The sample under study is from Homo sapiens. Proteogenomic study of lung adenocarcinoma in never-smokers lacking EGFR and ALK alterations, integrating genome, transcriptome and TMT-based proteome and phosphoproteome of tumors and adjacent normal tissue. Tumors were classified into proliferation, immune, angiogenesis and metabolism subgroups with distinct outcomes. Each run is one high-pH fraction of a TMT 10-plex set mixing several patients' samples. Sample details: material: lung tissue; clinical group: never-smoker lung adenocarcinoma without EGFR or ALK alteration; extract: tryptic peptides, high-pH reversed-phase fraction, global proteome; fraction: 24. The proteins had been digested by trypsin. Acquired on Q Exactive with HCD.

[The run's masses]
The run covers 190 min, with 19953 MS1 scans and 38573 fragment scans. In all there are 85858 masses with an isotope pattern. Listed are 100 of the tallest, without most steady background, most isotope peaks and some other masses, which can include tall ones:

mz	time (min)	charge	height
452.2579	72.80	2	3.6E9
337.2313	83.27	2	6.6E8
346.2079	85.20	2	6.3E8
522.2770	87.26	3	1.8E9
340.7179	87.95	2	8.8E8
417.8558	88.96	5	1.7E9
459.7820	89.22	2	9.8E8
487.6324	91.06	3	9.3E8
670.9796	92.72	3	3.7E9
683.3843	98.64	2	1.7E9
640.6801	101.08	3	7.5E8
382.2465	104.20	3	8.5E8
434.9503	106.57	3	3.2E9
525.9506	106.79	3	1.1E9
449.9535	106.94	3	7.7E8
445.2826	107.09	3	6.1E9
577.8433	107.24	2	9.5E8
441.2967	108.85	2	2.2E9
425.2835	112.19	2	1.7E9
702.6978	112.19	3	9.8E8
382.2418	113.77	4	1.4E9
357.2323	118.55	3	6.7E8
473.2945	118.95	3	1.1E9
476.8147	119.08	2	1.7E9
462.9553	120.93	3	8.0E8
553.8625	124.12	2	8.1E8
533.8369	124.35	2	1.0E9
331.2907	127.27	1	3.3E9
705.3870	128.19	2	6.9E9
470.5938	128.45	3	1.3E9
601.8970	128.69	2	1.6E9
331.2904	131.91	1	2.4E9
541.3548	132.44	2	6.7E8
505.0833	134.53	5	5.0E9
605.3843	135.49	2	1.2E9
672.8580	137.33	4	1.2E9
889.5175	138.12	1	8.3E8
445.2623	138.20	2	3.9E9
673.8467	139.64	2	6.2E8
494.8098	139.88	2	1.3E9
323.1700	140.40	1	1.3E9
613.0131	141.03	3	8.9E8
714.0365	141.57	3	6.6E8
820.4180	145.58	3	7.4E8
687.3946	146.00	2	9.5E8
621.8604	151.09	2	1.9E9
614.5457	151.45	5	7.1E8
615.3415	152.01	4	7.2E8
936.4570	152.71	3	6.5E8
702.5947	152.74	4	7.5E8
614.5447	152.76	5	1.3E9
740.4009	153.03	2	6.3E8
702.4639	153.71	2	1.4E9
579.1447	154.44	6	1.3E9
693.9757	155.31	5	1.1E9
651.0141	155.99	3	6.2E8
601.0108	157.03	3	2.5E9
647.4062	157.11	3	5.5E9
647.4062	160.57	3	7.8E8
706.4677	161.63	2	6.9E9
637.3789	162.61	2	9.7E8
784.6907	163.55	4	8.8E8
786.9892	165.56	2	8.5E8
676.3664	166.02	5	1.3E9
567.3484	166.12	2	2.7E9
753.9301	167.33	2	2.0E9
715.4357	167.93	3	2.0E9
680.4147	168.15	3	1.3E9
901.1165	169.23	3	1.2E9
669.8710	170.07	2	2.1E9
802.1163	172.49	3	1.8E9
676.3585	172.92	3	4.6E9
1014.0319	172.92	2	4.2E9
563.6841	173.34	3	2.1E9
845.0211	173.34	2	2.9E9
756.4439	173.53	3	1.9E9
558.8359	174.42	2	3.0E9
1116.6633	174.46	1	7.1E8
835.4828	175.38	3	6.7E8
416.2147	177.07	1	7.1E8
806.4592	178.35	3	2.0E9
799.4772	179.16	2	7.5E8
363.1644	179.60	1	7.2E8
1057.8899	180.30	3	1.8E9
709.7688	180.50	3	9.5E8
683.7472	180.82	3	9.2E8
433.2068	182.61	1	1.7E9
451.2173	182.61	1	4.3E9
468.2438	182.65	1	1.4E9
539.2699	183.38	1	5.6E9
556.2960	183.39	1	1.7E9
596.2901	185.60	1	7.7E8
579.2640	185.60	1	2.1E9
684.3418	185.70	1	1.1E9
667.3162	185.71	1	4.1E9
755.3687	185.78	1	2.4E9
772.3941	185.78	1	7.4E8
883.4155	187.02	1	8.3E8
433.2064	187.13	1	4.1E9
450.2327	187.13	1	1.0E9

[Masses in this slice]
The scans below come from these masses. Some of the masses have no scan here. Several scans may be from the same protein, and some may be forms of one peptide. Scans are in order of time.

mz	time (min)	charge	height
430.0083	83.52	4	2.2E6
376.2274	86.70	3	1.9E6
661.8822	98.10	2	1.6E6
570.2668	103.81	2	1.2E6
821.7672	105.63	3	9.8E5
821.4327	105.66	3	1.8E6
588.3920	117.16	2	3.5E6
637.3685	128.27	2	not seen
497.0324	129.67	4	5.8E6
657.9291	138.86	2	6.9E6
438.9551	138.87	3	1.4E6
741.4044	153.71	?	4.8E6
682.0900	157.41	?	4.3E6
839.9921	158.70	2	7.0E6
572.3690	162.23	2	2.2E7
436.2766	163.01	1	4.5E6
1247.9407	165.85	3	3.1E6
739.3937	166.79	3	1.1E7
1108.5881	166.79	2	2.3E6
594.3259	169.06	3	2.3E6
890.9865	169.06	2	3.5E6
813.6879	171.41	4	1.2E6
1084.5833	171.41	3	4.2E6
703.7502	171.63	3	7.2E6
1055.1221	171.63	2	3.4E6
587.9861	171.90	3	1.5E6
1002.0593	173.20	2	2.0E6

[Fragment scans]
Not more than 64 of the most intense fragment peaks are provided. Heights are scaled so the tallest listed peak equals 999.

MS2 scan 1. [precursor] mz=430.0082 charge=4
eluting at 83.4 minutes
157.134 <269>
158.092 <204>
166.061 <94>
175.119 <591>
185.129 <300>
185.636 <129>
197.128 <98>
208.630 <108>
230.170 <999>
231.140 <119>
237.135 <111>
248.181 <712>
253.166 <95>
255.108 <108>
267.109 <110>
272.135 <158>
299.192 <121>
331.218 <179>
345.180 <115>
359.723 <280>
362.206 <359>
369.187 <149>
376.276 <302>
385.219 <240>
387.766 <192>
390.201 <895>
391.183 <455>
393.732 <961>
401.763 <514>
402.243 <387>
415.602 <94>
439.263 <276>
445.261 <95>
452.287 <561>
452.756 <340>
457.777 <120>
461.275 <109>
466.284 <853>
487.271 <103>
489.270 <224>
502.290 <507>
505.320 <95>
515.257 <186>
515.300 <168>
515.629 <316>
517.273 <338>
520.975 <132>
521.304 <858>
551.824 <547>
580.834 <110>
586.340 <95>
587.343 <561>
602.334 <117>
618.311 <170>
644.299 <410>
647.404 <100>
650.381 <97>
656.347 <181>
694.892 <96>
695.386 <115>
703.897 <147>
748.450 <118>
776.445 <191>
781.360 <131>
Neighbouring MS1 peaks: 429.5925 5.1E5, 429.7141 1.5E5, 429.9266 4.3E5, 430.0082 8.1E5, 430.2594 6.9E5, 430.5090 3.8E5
Annotation: y1 (175.12), y3 (402.24), y4 (517.27), y6^2+ (393.73), b1 (331.22), b2 (445.26), b3^2+ (401.76), b4^2+ (466.28), b7^3+ (439.26), y1-NH3 (158.09), y2-NH3 (272.14), y3-NH3 (385.22), y5-NH3 (656.35), cleaved tag (230.17)
Best match: [+229.1629]-TNK[+229.1629]EIRDINR (99%)

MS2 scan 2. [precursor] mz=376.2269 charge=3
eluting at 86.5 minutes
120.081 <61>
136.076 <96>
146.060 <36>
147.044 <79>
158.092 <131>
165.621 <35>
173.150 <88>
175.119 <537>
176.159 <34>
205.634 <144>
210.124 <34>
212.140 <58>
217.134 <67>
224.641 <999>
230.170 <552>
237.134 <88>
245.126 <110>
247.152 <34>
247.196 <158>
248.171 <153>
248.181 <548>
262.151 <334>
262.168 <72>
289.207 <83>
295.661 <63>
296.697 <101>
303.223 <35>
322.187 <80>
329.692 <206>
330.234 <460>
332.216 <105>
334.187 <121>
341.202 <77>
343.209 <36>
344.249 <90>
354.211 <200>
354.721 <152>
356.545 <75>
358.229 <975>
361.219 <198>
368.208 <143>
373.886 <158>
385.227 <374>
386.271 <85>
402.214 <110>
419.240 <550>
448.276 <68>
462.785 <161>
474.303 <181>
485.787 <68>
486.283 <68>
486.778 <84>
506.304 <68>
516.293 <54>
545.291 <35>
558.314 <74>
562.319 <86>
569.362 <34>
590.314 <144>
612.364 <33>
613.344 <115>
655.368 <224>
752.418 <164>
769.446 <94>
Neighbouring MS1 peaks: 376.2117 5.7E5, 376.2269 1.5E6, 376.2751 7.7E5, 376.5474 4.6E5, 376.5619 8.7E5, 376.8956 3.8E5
Annotation: y1 (175.12), y2 (322.19), y3 (419.24), y3^2+ (210.12), y6 (769.45), y6^2+ (385.23), b1 (358.23), b4^2+ (354.72), y1-NH3 (158.09), y3-NH3 (402.21), y4-NH3 (558.31), y5-NH3 (655.37), y6-NH3 (752.42), a1 (330.23), immonium F (120.08), cleaved tag (230.17)
Best match: [+229.1629]-QPPRPFR (65%) / another sequence or form (35%)

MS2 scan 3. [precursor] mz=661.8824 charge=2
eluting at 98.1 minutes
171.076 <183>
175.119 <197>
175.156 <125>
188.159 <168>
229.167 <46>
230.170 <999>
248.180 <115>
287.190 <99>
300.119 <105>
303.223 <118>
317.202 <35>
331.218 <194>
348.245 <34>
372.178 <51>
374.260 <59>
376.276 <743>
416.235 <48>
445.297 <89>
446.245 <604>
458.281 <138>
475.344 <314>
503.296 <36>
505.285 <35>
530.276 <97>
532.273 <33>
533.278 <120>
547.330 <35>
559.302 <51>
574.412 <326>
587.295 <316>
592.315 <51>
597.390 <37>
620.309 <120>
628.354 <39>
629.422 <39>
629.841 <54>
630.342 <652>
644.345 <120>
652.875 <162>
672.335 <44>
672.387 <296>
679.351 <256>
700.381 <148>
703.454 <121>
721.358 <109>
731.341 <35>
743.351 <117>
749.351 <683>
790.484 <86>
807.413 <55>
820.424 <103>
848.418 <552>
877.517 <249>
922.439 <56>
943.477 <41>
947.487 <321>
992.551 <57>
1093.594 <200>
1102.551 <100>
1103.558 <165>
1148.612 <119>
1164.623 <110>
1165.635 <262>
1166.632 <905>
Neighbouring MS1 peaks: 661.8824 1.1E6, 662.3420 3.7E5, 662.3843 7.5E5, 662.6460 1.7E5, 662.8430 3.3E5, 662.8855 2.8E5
Annotation: y1 (376.28), y2 (475.34), y3 (574.41), y4 (703.45), y5 (790.48), y6 (877.52), y7 (992.55), b1 (331.22), b2 (446.25), b3 (533.28), b4 (620.31), b5 (749.35), b6 (848.42), b7 (947.49), b5-H2O (731.34), a1 (303.22), a3 (505.29), a4 (592.32), a5 (721.36), a6 (820.42), precursor-H2O^2+ (652.88), cleaved tag (230.17)
Best match: [+229.1629]-TDSSEVVK[+229.1629] (99%)

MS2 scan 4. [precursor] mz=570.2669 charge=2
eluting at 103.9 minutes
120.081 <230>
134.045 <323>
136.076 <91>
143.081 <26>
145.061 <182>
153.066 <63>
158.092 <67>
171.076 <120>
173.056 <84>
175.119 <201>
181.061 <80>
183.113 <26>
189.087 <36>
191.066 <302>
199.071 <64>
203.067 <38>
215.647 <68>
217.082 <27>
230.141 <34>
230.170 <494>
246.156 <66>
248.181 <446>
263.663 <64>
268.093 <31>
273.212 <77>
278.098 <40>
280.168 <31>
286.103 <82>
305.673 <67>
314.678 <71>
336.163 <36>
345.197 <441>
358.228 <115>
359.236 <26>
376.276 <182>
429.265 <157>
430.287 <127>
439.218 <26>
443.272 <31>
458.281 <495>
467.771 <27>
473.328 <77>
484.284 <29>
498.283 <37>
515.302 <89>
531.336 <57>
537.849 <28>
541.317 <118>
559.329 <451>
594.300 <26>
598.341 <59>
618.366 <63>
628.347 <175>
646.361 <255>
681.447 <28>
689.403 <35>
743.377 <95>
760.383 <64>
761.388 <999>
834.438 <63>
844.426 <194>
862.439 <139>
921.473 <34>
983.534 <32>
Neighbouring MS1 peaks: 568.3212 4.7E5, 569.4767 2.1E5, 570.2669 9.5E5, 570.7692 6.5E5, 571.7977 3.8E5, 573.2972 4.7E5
Annotation: y1 (134.05), y2 (191.07), y3 (278.10), b1 (345.20), b2 (458.28), b3 (559.33), b4 (646.36), b5 (761.39), b6 (862.44), y2-H2O (173.06), b3-H2O (541.32), b4-H2O (628.35), b5-H2O (743.38), b6-H2O (844.43), a2 (430.29), a3 (531.34), a4 (618.37), a6 (834.44), int. SG (145.06), int. TS-H2O (171.08), int. TS (189.09), int. DT-H2O (199.07), int. SD (203.07), int. DT (217.08), cleaved tag (230.17)
Best match: [+229.1629]-DITSDTSGD (99%)

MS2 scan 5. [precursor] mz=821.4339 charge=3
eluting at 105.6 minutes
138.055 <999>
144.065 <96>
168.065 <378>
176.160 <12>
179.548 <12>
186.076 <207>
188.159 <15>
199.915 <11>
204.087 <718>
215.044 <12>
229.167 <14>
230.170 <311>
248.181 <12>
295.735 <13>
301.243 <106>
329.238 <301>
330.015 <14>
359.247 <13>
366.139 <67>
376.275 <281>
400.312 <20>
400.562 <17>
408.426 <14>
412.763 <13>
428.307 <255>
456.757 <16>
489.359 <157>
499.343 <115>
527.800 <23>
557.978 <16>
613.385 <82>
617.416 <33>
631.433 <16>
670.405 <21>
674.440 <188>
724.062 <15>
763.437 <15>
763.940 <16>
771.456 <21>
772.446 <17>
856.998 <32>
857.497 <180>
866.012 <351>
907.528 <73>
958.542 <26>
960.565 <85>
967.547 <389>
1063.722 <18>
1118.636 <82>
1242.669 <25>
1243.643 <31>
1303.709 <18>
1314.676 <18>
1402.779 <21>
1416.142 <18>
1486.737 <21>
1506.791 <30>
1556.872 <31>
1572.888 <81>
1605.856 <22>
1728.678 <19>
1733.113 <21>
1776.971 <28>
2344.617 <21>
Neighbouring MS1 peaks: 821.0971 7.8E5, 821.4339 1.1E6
Annotation: y1 (376.28), y2 (489.36), y3 (617.42), y4 (674.44), y7 (960.57), y9 (1118.64), y11 (1303.71), y12 (1402.78), b1 (329.24), b2 (428.31), b3 (499.34), b4 (613.39), b5 (670.41), b6 (771.46), b11 (1242.67), y1-NH3 (359.25), a1 (301.24), a2 (400.31), ox HexNAc fragment (138.06), ox HexNAc fragment (144.07), ox HexNAc-2H2O (168.07), ox HexNAc-H2O (186.08), ox HexNAc (204.09), ox HexHexNAc (366.14), Y0^2+ (866.01), Y1^2+ (967.55), cleaved tag (230.17)
Best match: [+229.1629]-VVAN[+730.2644]GTGTQGQLK[+229.1629] at M+1 (90%)

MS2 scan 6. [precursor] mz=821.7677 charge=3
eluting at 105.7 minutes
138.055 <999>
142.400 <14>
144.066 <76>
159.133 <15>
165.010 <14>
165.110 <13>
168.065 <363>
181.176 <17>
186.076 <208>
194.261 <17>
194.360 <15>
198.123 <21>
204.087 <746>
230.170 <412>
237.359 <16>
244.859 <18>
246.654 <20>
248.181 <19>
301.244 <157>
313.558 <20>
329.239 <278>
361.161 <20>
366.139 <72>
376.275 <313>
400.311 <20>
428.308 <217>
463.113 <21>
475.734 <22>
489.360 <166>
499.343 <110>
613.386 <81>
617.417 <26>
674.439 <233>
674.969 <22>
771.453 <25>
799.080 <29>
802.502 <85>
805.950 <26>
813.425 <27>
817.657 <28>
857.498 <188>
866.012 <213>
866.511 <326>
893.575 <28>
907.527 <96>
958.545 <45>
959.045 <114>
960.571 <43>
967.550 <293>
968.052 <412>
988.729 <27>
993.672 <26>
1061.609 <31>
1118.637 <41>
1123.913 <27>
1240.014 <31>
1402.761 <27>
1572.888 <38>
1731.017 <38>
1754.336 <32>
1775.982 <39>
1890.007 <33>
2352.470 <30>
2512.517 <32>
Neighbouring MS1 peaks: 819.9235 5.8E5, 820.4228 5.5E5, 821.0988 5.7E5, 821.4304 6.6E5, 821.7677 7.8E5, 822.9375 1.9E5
Annotation: y1 (376.28), y2 (489.36), y3 (617.42), y4 (674.44), y5 (802.50), y7 (960.57), y8 (1061.61), y9 (1118.64), b1 (329.24), b2 (428.31), b3 (499.34), b4 (613.39), b6 (771.45), a1 (301.24), a2 (400.31), ox HexNAc fragment (138.06), ox HexNAc fragment (144.07), ox HexNAc-2H2O (168.07), ox HexNAc-H2O (186.08), ox HexNAc (204.09), ox HexHexNAc (366.14), Y0^2+ (866.01), Y1^2+ (967.55), Y0 (1731.02), cleaved tag (230.17), Y0^2+ M+1 (866.51), Y1^2+ M+1 (968.05)
Best match: [+229.1629]-VVAN[+730.2644]GTGTQGQLK[+229.1629] at M+2 (90%)

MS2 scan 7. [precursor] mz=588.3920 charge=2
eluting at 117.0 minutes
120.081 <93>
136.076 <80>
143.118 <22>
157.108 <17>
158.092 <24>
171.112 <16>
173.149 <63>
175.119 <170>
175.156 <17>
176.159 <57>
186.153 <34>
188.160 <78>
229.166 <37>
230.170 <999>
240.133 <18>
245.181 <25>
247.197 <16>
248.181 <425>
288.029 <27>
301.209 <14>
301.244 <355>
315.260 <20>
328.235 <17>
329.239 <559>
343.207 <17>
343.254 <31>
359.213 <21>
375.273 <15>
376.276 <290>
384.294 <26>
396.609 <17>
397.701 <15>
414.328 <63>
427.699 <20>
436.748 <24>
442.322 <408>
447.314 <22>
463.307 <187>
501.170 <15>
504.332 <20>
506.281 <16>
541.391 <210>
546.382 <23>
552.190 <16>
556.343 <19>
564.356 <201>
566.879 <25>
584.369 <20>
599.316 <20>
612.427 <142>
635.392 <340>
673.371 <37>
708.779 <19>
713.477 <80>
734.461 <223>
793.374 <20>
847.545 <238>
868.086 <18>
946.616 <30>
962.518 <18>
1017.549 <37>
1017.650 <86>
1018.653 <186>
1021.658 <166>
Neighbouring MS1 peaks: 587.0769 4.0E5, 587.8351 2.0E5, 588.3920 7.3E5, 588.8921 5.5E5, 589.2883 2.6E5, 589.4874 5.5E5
Annotation: y1 (376.28), y2 (463.31), y3 (564.36), y4 (635.39), y5 (734.46), y6 (847.55), b1 (329.24), b2 (442.32), b3 (541.39), b4 (612.43), b5 (713.48), a1 (301.24), a2 (414.33), int. VA-CO (143.12), int. VA (171.11), cleaved tag (230.17)
Best match: [+229.1629]-VIVATSK[+229.1629] (99%)

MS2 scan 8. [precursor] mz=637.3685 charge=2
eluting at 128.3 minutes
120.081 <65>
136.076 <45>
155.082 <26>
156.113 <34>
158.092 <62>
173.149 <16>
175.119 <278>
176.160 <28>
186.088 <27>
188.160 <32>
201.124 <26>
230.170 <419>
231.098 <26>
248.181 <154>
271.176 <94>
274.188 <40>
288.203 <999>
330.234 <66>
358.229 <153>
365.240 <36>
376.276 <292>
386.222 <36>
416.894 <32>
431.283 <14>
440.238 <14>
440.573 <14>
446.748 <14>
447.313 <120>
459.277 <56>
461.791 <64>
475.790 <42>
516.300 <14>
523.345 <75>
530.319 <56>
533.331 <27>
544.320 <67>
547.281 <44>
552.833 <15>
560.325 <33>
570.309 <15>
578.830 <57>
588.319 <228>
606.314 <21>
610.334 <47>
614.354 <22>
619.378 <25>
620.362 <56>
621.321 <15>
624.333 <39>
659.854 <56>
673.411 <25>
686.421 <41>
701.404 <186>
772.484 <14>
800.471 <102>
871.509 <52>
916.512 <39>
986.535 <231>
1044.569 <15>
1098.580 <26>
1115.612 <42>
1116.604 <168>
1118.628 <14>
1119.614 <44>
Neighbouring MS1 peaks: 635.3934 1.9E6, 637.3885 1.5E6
Annotation: y1 (175.12), y2 (288.20), y6 (686.42), y8 (916.51), b1 (358.23), b2 (459.28), b3 (588.32), b4 (701.40), b5 (800.47), b6 (871.51), b7 (986.54), y1-NH3 (158.09), y2-NH3 (271.18), b3-H2O (570.31), a1 (330.23), a2 (431.28), a3 (560.33), a4 (673.41), int. TE (231.10), cleaved tag (230.17)
Best match: [+229.1629]-QTELVADLR (99%)

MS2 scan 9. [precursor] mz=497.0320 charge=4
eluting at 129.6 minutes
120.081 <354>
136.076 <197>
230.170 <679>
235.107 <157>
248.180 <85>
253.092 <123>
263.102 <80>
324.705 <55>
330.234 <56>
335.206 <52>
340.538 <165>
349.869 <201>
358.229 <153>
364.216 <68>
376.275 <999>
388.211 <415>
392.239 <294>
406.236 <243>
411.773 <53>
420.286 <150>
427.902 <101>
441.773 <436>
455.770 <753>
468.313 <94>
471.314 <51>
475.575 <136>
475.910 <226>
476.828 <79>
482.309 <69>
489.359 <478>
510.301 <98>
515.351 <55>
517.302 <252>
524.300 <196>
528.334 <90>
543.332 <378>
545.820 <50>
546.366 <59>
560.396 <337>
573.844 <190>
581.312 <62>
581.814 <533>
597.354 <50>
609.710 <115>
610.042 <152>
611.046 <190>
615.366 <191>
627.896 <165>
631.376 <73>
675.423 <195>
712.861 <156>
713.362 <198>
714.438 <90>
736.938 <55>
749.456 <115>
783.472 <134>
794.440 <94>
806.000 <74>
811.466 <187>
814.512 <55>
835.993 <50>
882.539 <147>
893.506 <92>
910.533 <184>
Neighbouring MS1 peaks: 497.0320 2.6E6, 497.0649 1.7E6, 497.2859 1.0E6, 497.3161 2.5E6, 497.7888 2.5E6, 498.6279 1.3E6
Annotation: y1 (376.28), y2 (489.36), y3 (560.40), y4 (675.42), b3^2+ (324.71), b4 (811.47), b4^2+ (406.24), b5 (910.53), b5^2+ (455.77), b6^2+ (524.30), b6^3+ (349.87), b7^2+ (581.81), b7^3+ (388.21), b9^2+ (712.86), b9^3+ (475.58), b2-NH3 (468.31), b3-NH3 (631.38), b4-NH3 (794.44), b5-NH3 (893.51), a4 (783.47), a5 (882.54), int. DF-CO (235.11), int. HD (253.09), int. DF (263.10), immonium F (120.08), immonium Y (136.08), cleaved tag (230.17), b9^3+ M+1 (475.91), b9^2+ M+1 (713.36)
Best match: [+229.1629]-RVYYVHDFDALK[+229.1629] at M+1 (99%)

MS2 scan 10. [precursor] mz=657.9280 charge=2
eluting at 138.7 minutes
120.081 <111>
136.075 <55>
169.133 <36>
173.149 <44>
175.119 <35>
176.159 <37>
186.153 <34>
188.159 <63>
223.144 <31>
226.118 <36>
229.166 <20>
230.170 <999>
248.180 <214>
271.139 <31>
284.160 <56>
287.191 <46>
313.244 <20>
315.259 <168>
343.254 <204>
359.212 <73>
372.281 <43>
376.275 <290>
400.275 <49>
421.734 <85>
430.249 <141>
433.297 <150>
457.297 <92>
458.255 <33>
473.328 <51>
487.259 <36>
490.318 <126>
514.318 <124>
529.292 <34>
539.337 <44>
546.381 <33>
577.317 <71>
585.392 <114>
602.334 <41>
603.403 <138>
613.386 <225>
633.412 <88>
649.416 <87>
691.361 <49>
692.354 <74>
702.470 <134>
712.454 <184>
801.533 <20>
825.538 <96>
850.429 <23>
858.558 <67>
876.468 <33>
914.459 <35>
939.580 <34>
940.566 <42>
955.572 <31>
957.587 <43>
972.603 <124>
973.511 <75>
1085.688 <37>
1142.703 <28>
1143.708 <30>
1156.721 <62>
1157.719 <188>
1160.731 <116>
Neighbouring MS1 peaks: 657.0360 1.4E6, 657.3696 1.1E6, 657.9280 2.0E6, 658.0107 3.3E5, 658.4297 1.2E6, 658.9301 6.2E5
Annotation: y1 (376.28), y2 (490.32), y3 (603.40), y4 (702.47), y5 (801.53), y6 (858.56), y7 (972.60), b1 (343.25), b2 (457.30), b3 (514.32), b4 (613.39), b5 (712.45), b6 (825.54), b7 (939.58), y3-H2O (585.39), y7-NH3 (955.57), a1 (315.26), precursor-NH3^2+ (649.42), int. NGV (271.14), cleaved tag (230.17)
Best match: [+229.1629]-LNGVVLNK[+229.1629] (99%)

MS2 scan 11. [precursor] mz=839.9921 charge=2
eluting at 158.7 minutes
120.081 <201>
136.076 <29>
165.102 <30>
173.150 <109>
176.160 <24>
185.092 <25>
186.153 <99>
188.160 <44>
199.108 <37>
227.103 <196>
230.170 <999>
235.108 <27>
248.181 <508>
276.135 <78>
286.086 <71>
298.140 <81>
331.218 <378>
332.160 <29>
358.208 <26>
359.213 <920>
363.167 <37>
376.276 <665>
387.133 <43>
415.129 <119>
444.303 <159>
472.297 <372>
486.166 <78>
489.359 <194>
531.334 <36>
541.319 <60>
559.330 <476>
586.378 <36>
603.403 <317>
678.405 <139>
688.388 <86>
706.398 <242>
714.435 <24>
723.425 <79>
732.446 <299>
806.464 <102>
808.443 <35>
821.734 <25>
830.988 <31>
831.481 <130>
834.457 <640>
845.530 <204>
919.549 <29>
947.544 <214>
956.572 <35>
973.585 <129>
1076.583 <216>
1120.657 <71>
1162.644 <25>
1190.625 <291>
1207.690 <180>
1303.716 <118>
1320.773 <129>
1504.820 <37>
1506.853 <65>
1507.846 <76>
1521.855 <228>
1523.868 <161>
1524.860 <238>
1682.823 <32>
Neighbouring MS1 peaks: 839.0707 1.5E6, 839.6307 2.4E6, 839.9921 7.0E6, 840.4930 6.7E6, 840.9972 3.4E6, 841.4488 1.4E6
Annotation: y1 (376.28), y2 (489.36), y3 (603.40), y4 (732.45), y5 (845.53), y6 (973.59), y7 (1120.66), y8 (1207.69), y9 (1320.77), b1 (359.21), b2 (472.30), b3 (559.33), b4 (706.40), b5 (834.46), b6 (947.54), b7 (1076.58), b8 (1190.63), b9 (1303.72), y3-NH3 (586.38), y4-H2O (714.44), b3-H2O (541.32), b4-H2O (688.39), a1 (331.22), a2 (444.30), a3 (531.33), a4 (678.41), a5 (806.46), a6 (919.55), precursor-H2O^2+ (830.99), precursor-NH3^2+ (831.48), int. SF (235.11), int. FQ (276.14), int. SFQ (363.17), immonium F (120.08), cleaved tag (230.17)
Best match: [+229.1629]-EISFQIENIK[+229.1629] (99%)

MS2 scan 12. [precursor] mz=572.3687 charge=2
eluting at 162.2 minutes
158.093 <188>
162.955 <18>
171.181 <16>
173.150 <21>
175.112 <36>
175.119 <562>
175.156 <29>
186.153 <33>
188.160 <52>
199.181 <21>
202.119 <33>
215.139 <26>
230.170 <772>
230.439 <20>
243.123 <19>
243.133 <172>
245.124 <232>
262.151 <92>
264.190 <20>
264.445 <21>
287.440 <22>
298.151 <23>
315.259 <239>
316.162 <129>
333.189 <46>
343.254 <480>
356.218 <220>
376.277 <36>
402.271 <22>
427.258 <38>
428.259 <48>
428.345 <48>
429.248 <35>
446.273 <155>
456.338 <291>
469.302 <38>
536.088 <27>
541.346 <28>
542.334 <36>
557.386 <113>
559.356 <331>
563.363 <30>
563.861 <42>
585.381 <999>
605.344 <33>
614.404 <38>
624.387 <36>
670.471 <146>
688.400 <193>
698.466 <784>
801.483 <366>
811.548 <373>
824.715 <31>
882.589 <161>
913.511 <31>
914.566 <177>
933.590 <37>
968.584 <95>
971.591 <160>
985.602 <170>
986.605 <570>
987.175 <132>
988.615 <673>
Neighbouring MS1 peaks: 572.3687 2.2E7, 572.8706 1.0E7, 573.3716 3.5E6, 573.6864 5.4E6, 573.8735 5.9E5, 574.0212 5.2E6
Annotation: y1 (175.12), y2 (262.15), y3 (333.19), y4 (446.27), y5 (559.36), y6 (688.40), y7 (801.48), b1 (343.25), b2 (456.34), b3 (585.38), b4 (698.47), b5 (811.55), b6 (882.59), y1-NH3 (158.09), y2-NH3 (245.12), y3-NH3 (316.16), y4-H2O (428.26), y4-NH3 (429.25), y5-H2O (541.35), y5-NH3 (542.33), a1 (315.26), a2 (428.35), a3 (557.39), a4 (670.47), precursor-H2O^2+ (563.36), precursor-NH3^2+ (563.86), int. IE-CO (215.14), int. IE (243.13), int. IEI (356.22), int. EILA (427.26), int. IEIL (469.30), cleaved tag (230.17)
Best match: [+229.1629]-LIEILASR (98%)

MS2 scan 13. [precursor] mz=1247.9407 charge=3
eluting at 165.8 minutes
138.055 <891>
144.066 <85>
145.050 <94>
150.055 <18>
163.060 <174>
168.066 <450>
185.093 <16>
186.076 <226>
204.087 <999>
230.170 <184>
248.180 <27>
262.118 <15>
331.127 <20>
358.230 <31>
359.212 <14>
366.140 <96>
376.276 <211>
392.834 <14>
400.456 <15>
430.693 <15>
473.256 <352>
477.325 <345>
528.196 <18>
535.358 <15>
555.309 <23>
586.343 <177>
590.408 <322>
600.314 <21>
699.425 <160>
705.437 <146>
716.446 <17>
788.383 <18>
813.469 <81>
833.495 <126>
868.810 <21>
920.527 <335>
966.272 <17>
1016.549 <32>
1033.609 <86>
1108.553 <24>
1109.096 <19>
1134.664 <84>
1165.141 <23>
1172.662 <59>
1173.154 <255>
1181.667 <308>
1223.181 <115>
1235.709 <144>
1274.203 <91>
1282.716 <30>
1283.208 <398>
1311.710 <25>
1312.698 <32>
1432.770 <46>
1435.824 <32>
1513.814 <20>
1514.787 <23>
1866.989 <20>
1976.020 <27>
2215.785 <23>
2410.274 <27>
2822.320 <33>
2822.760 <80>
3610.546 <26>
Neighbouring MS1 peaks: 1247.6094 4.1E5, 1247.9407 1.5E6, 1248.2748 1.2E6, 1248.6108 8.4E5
Annotation: y1 (376.28), y2 (477.33), y3 (590.41), y4 (705.44), y5 (833.50), y6 (920.53), y7 (1033.61), y8 (1134.66), y9 (1235.71), y11 (1435.82), b1 (358.23), b2 (473.26), b3 (586.34), b4 (699.43), b5 (813.47), b10-H2O (1311.71), b10-NH3 (1312.70), ox HexNAc fragment (138.06), ox HexNAc fragment (144.07), ox HexNAc-2H2O (168.07), ox HexNAc-H2O (186.08), ox HexNAc (204.09), ox HexHexNAc (366.14), ox Hex2HexNAc (528.20), Y0^2+ (1181.67), Y1^2+ (1283.21), int. SQD (331.13), cleaved tag (230.17)
Best match: [+229.1629]-QDILN[+1378.4757]NSLTTLSQDITK[+229.1629] at M+1 (90%)

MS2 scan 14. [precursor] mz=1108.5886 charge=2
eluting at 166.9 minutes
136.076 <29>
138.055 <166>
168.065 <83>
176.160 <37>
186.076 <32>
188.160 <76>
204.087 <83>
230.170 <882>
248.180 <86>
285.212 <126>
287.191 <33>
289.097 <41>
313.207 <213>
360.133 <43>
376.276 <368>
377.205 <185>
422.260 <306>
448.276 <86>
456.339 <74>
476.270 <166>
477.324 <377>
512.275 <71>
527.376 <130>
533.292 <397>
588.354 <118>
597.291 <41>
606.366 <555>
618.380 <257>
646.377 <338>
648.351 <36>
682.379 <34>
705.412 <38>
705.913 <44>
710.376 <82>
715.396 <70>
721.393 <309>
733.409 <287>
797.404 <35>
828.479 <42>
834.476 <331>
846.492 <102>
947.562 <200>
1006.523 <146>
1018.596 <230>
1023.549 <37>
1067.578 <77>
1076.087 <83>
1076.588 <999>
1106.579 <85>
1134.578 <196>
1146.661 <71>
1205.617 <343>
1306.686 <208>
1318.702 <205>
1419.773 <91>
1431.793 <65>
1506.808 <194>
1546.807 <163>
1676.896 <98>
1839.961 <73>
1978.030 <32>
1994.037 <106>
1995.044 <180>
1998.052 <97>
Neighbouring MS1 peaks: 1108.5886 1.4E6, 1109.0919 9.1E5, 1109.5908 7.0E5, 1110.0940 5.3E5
Annotation: y1 (376.28), y2 (477.32), y3 (606.37), y4 (721.39), y5 (834.48), y6 (947.56), y7 (1018.60), y8 (1146.66), y9 (1306.69), y10 (1419.77), y11 (1506.81), y13 (1676.90), y14 (1839.96), b1 (377.21), b3 (597.29), b4 (710.38), b5 (797.40), y3-H2O (588.35), b2-CH4SO (476.27), b3-CH4SO (533.29), b4-CH4SO (646.38), b5-CH4SO (733.41), b6-CH4SO (846.49), b7-CH4SO (1006.52), b8-CH4SO (1134.58), b9-CH4SO (1205.62), b10-CH4SO (1318.70), b11-CH4SO (1431.79), b12-CH4SO (1546.81), a2 (512.28), a4 (682.38), precursor-CH4SO^2+ (1076.59), int. C[+57.0215]QA (360.13), immonium Y (136.08), cleaved tag (230.17)
Best match: [+229.1629]-M[+15.9949]YGISLC[+57.0215]QAILDETK[+229.1629] (99%)

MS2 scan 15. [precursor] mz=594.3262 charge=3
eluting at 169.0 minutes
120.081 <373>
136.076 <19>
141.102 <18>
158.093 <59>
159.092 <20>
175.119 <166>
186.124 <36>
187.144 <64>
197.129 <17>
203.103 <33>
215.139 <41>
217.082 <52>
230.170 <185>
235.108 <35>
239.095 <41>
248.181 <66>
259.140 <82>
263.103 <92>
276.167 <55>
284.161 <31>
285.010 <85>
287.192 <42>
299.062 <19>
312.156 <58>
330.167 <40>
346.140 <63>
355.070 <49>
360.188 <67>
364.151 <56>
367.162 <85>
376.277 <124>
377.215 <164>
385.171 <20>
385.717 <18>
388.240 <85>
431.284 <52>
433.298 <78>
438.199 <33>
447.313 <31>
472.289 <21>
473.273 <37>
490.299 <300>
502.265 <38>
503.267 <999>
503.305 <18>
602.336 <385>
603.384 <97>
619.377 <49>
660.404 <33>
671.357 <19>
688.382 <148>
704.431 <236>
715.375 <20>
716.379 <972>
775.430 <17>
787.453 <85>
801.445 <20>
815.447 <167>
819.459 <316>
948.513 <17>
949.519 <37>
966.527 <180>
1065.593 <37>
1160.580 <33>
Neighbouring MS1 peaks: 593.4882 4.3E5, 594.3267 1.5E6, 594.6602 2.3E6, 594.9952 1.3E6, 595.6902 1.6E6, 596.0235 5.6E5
Annotation: y1 (175.12), y2 (276.17), y3 (377.22), y4 (490.30), y5 (603.38), y6 (704.43), y7 (819.46), y8 (966.53), y9 (1065.59), b1 (287.19), b2 (388.24), b3 (503.27), b4 (602.34), b5 (716.38), b6 (815.45), y1-NH3 (158.09), y2-NH3 (259.14), y3-NH3 (360.19), y4-H2O (472.29), y4-NH3 (473.27), y7-H2O (801.45), y8-H2O (948.51), b9-H2O (1160.58), a5 (688.38), a6 (787.45), int. TI-CO (187.14), int. TI-H2O (197.13), int. TT (203.10), int. TI (215.14), int. TD (217.08), int. FN[+0.9840]-CO (235.11), int. FN[+0.9840] (263.10), int. N[+0.9840]TI-H2O (312.16), int. N[+0.9840]TI (330.17), int. FN[+0.9840]T-H2O (346.14), int. FN[+0.9840]T (364.15), immonium F (120.08), cleaved tag (230.17)
Best match: [+229.1629]-GTDVNVFN[+0.9840]TILTTR (99%)

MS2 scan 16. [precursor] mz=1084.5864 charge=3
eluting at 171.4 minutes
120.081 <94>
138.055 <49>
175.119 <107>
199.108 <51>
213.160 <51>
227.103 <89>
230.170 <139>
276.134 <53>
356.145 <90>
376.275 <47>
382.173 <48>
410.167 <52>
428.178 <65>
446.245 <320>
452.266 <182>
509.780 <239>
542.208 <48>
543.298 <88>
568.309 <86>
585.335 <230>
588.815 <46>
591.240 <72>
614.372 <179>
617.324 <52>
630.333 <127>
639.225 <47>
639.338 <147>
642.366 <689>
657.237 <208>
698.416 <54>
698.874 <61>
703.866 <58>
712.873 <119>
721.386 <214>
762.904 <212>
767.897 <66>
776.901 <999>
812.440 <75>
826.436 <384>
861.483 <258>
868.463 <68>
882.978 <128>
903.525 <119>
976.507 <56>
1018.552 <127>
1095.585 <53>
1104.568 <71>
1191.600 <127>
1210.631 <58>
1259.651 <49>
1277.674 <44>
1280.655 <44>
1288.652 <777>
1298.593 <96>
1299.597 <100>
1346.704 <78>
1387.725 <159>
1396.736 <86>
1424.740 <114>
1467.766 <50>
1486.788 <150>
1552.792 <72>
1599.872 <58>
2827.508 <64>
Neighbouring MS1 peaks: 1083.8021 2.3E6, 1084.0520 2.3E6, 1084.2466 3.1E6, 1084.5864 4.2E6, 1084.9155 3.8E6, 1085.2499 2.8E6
Annotation: y1 (175.12), y5 (585.34), y6 (698.42), y7 (861.48), y8 (976.51), y10 (1104.57), y11 (1191.60), y12 (1288.65), y13 (1387.73), y14 (1486.79), y15 (1599.87), b6 (903.53), b6^2+ (452.27), b7 (1018.55), b7^2+ (509.78), b9^2+ (588.82), b10 (1277.67), b10^2+ (639.34), b11 (1424.74), b11^2+ (712.87), b12 (1552.79), b12^2+ (776.90), b13^2+ (826.44), b14^2+ (882.98), y5-NH3 (568.31), b10-H2O (1259.65), b10-H2O^2+ (630.33), b11-H2O^2+ (703.87), b12-H2O^2+ (767.90), a11 (1396.74), int. VI (213.16), int. FQ (276.13), int. PSGAD (428.18), int. PSGADY (591.24), immonium F (120.08), cleaved tag (230.17)
Best match: [+229.1629]-RAFAIDDTGTFQVIVVPSGADYIPALER at M+1 (99%)

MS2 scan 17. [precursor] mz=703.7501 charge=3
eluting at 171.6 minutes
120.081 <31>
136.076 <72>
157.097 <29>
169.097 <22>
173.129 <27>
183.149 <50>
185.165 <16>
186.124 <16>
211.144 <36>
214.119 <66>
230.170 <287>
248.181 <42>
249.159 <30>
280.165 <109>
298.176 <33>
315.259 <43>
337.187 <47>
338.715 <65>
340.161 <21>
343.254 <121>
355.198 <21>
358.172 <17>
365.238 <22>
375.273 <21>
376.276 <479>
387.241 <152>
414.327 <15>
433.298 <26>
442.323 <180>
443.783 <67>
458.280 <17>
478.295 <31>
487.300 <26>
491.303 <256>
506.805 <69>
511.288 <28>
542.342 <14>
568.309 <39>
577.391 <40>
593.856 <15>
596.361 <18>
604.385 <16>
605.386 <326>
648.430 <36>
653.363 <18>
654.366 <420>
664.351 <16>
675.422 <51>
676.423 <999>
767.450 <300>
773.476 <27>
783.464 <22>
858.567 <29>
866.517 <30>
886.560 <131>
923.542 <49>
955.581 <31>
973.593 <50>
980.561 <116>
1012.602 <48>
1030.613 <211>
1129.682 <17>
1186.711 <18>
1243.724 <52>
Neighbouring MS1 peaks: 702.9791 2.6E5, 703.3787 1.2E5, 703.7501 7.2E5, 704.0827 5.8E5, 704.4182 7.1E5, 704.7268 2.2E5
Annotation: y1 (376.28), y2 (491.30), y3 (654.37), y4 (767.45), y5 (866.52), y6 (923.54), y7 (980.56), b1 (343.25), b2 (442.32), b3 (605.39), b4 (676.42), b5 (773.48), b6 (886.56), b7 (973.59), b8 (1030.61), b9 (1129.68), b10 (1186.71), b11 (1243.72), b7-H2O (955.58), b8-H2O (1012.60), a1 (315.26), a2 (414.33), a3 (577.39), a4 (648.43), a6 (858.57), int. GV (157.10), int. AP (169.10), int. PL-CO (183.15), int. PL (211.14), int. GVG (214.12), int. PLS-H2O (280.17), int. PLS (298.18), int. PLSG (355.20), int. PLSGVG (511.29), immonium Y (136.08), cleaved tag (230.17)
Best match: [+229.1629]-LVYAPLSGVGGVLYDK[+229.1629] (99%)

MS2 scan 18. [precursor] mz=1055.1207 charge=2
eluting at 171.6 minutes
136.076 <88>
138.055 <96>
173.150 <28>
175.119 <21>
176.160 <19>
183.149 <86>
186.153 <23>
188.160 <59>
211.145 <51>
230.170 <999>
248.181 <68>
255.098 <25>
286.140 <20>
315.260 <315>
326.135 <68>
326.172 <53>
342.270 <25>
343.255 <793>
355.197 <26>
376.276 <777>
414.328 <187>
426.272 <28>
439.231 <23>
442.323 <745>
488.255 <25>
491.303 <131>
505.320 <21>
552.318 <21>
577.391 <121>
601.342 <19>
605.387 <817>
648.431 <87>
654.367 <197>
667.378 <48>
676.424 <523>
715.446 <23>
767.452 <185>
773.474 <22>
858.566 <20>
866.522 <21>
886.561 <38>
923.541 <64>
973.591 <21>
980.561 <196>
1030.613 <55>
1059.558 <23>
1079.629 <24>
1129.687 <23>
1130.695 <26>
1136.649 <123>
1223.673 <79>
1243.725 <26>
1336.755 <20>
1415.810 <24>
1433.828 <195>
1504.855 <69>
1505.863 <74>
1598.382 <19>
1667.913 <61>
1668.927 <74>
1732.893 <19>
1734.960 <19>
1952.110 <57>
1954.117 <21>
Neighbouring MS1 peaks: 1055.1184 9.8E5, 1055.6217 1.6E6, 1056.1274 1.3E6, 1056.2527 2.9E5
The same neutral mass as scan 17, in a different charge state and at about the same time. The peaks in common include that scan's b11, y1, y2, y3, y4, y5, y6 and y7.
Annotation: y1 (376.28), y2 (491.30), y3 (654.37), y4 (767.45), y5 (866.52), y6 (923.54), y7 (980.56), y8 (1079.63), y9 (1136.65), y10 (1223.67), y12 (1433.83), y13 (1504.86), y14 (1667.91), b1 (343.26), b2 (442.32), b3 (605.39), b4 (676.42), b5 (773.47), b6 (886.56), b7 (973.59), b8 (1030.61), b9 (1129.69), b11 (1243.73), y12-H2O (1415.81), a1 (315.26), a2 (414.33), a3 (577.39), a4 (648.43), a6 (858.57), int. PL-CO (183.15), int. PL (211.15), int. PLSG (355.20), immonium Y (136.08), cleaved tag (230.17), b9 M+1 (1130.70), y13 M+1 (1505.86), y14 M+1 (1668.93)
Best match: [+229.1629]-LVYAPLSGVGGVLYDK[+229.1629] (99%)

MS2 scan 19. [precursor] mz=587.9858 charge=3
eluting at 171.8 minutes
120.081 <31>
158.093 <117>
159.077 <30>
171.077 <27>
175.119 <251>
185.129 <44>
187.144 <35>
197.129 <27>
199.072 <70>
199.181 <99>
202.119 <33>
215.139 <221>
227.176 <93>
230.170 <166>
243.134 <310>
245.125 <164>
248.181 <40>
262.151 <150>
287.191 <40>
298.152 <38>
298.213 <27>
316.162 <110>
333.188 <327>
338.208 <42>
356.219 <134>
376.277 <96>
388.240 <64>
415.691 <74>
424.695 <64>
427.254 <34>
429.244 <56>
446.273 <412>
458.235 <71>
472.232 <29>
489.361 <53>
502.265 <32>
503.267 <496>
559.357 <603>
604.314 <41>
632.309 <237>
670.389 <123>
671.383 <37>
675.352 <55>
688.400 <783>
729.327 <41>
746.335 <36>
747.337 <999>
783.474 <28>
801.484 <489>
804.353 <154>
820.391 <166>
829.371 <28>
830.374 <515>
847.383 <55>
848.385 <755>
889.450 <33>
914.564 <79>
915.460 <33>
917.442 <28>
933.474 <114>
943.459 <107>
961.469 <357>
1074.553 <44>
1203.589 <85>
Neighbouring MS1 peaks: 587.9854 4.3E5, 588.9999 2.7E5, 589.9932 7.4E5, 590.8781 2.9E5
Compared with scan 12, this peptide measures about 618.21 Da heavier. The peaks in common include scan 12's y1, y2, y3, y4, y5, y6 and y7. Shifted by that mass: that scan's b1 to 961.47 (b7 here), b2 to 1074.55 (b8 here), b3 to 1203.59 (b9 here).
Annotation: y1 (175.12), y2 (262.15), y3 (333.19), y4 (446.27), y5 (559.36), y6 (688.40), y7 (801.48), y8 (914.56), b1 (287.19), b2 (388.24), b3 (503.27), b4 (632.31), b5 (747.34), b6 (848.39), b7 (961.47), b8 (1074.55), b9 (1203.59), y1-NH3 (158.09), y2-NH3 (245.13), y3-NH3 (316.16), y4-NH3 (429.24), y6-H2O (670.39), y7-H2O (783.47), b5-H2O (729.33), b6-H2O (830.37), b7-H2O (943.46), a4 (604.31), a6 (820.39), a7 (933.47), int. AS (159.08), int. LA (185.13), int. TL-CO (187.14), int. TL-H2O (197.13), int. LI-CO (199.18), int. TL (215.14), int. LI (227.18), int. IE (243.13), int. ILA (298.21), int. LIE-H2O (338.21), int. LIE (356.22), int. EILA (427.25), cleaved tag (230.17)
Best match: [+229.1629]-GTDEDTLIEILASR (99%)

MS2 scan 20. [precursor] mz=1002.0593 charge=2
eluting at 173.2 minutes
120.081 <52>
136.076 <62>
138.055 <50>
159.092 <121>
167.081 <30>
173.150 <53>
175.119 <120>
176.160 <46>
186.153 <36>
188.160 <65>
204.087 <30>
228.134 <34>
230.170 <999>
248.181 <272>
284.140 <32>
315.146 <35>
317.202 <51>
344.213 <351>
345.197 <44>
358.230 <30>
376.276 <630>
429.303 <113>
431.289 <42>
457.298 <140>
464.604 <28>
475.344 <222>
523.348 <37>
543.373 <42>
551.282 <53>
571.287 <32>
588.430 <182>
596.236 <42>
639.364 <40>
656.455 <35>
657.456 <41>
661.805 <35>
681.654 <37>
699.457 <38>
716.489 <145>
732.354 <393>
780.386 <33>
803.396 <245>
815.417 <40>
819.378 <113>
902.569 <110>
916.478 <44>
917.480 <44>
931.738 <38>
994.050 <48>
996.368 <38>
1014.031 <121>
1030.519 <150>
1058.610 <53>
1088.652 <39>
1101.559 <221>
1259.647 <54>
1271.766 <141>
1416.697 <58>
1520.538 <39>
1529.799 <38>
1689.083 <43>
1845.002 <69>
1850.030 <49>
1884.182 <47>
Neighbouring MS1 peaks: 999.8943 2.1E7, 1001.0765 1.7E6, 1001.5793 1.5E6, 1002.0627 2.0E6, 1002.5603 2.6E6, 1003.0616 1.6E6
Annotation: y1 (376.28), y2 (475.34), y3 (588.43), y4 (716.49), y5 (902.57), y9 (1271.77), b1 (344.21), b2 (457.30), b4 (732.35), b5 (803.40), b6 (916.48), b7 (1030.52), b8 (1101.56), y4-NH3 (699.46), y11-NH3 (1529.80), a2 (429.30), int. LN (228.13), int. WQ (315.15), immonium W (159.09), cleaved tag (230.17), b6 M+1 (917.48)
Best match: [+229.1629]-NLC[+57.0215]DALNAWQLVK[+229.1629] (99%)

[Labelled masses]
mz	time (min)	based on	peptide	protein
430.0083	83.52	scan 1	[+229.1629]-TNK[+229.1629]EIRDINR	ANXA1
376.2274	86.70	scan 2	[+229.1629]-QPPRPFR (uncertain)	COL6A6, if the peptide is right
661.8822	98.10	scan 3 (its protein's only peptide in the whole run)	[+229.1629]-TDSSEVVK[+229.1629]	UHRF2 (rests on one peptide)
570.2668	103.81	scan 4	[+229.1629]-DITSDTSGD	ANXA1
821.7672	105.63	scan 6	[+229.1629]-VVAN[+730.2644]GTGTQGQLK[+229.1629] at M+2	GUSB
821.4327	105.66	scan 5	[+229.1629]-VVAN[+730.2644]GTGTQGQLK[+229.1629] at M+1	GUSB
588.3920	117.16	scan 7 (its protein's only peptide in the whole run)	[+229.1629]-VIVATSK[+229.1629]	TGFBRAP1 (rests on one peptide)
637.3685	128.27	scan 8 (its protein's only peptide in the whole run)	[+229.1629]-QTELVADLR	SGSM3 (rests on one peptide)
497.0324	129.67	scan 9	[+229.1629]-RVYYVHDFDALK[+229.1629] at M+1	COL6A6
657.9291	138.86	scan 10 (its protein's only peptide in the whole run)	[+229.1629]-LNGVVLNK[+229.1629]	SLC12A7 (rests on one peptide)
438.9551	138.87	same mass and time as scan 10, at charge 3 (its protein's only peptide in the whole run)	[+229.1629]-LNGVVLNK[+229.1629]	SLC12A7 (rests on one peptide)
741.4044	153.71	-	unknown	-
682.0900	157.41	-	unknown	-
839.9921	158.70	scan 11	[+229.1629]-EISFQIENIK[+229.1629]	COL6A6
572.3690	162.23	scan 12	[+229.1629]-LIEILASR	ANXA1 (or a close relative)
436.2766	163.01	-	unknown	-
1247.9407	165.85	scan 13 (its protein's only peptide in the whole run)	[+229.1629]-QDILN[+1378.4757]NSLTTLSQDITK[+229.1629] at M+1	IKBIP (rests on one peptide)
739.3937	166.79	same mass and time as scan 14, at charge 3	[+229.1629]-M[+15.9949]YGISLC[+57.0215]QAILDETK[+229.1629]	ANXA1
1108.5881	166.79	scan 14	[+229.1629]-M[+15.9949]YGISLC[+57.0215]QAILDETK[+229.1629]	ANXA1
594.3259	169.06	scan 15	[+229.1629]-GTDVNVFN[+0.9840]TILTTR	ANXA1
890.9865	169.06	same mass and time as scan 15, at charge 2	[+229.1629]-GTDVNVFN[+0.9840]TILTTR	ANXA1
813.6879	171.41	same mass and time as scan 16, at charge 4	[+229.1629]-RAFAIDDTGTFQVIVVPSGADYIPALER at M+1	COL6A6
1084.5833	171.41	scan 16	[+229.1629]-RAFAIDDTGTFQVIVVPSGADYIPALER at M+1	COL6A6
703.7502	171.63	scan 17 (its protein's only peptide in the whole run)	[+229.1629]-LVYAPLSGVGGVLYDK[+229.1629]	BMS1 (rests on one peptide)
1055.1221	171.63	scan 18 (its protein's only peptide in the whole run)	[+229.1629]-LVYAPLSGVGGVLYDK[+229.1629]	BMS1 (rests on one peptide)
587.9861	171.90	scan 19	[+229.1629]-GTDEDTLIEILASR	ANXA1
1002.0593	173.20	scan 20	[+229.1629]-NLC[+57.0215]DALNAWQLVK[+229.1629]	ATIC

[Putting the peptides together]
- Scans 1, 4, 12, 14, 15 and 19: 6 peptides of Annexin A1 (ANXA1, P04083). These scans cover residues 131-154, 167-175, 215-228 and 318-332 of its 346 residues. 1 of the peptides could also come from a close relative.
- Scans 9, 11 and 16: 3 peptides of Collagen alpha-6(VI) chain (COL6A6, A6NMZ7). These scans cover residues 589-600, 1062-1071 and 1908-1935 of its 2263 residues. Scan 2 may belong here too.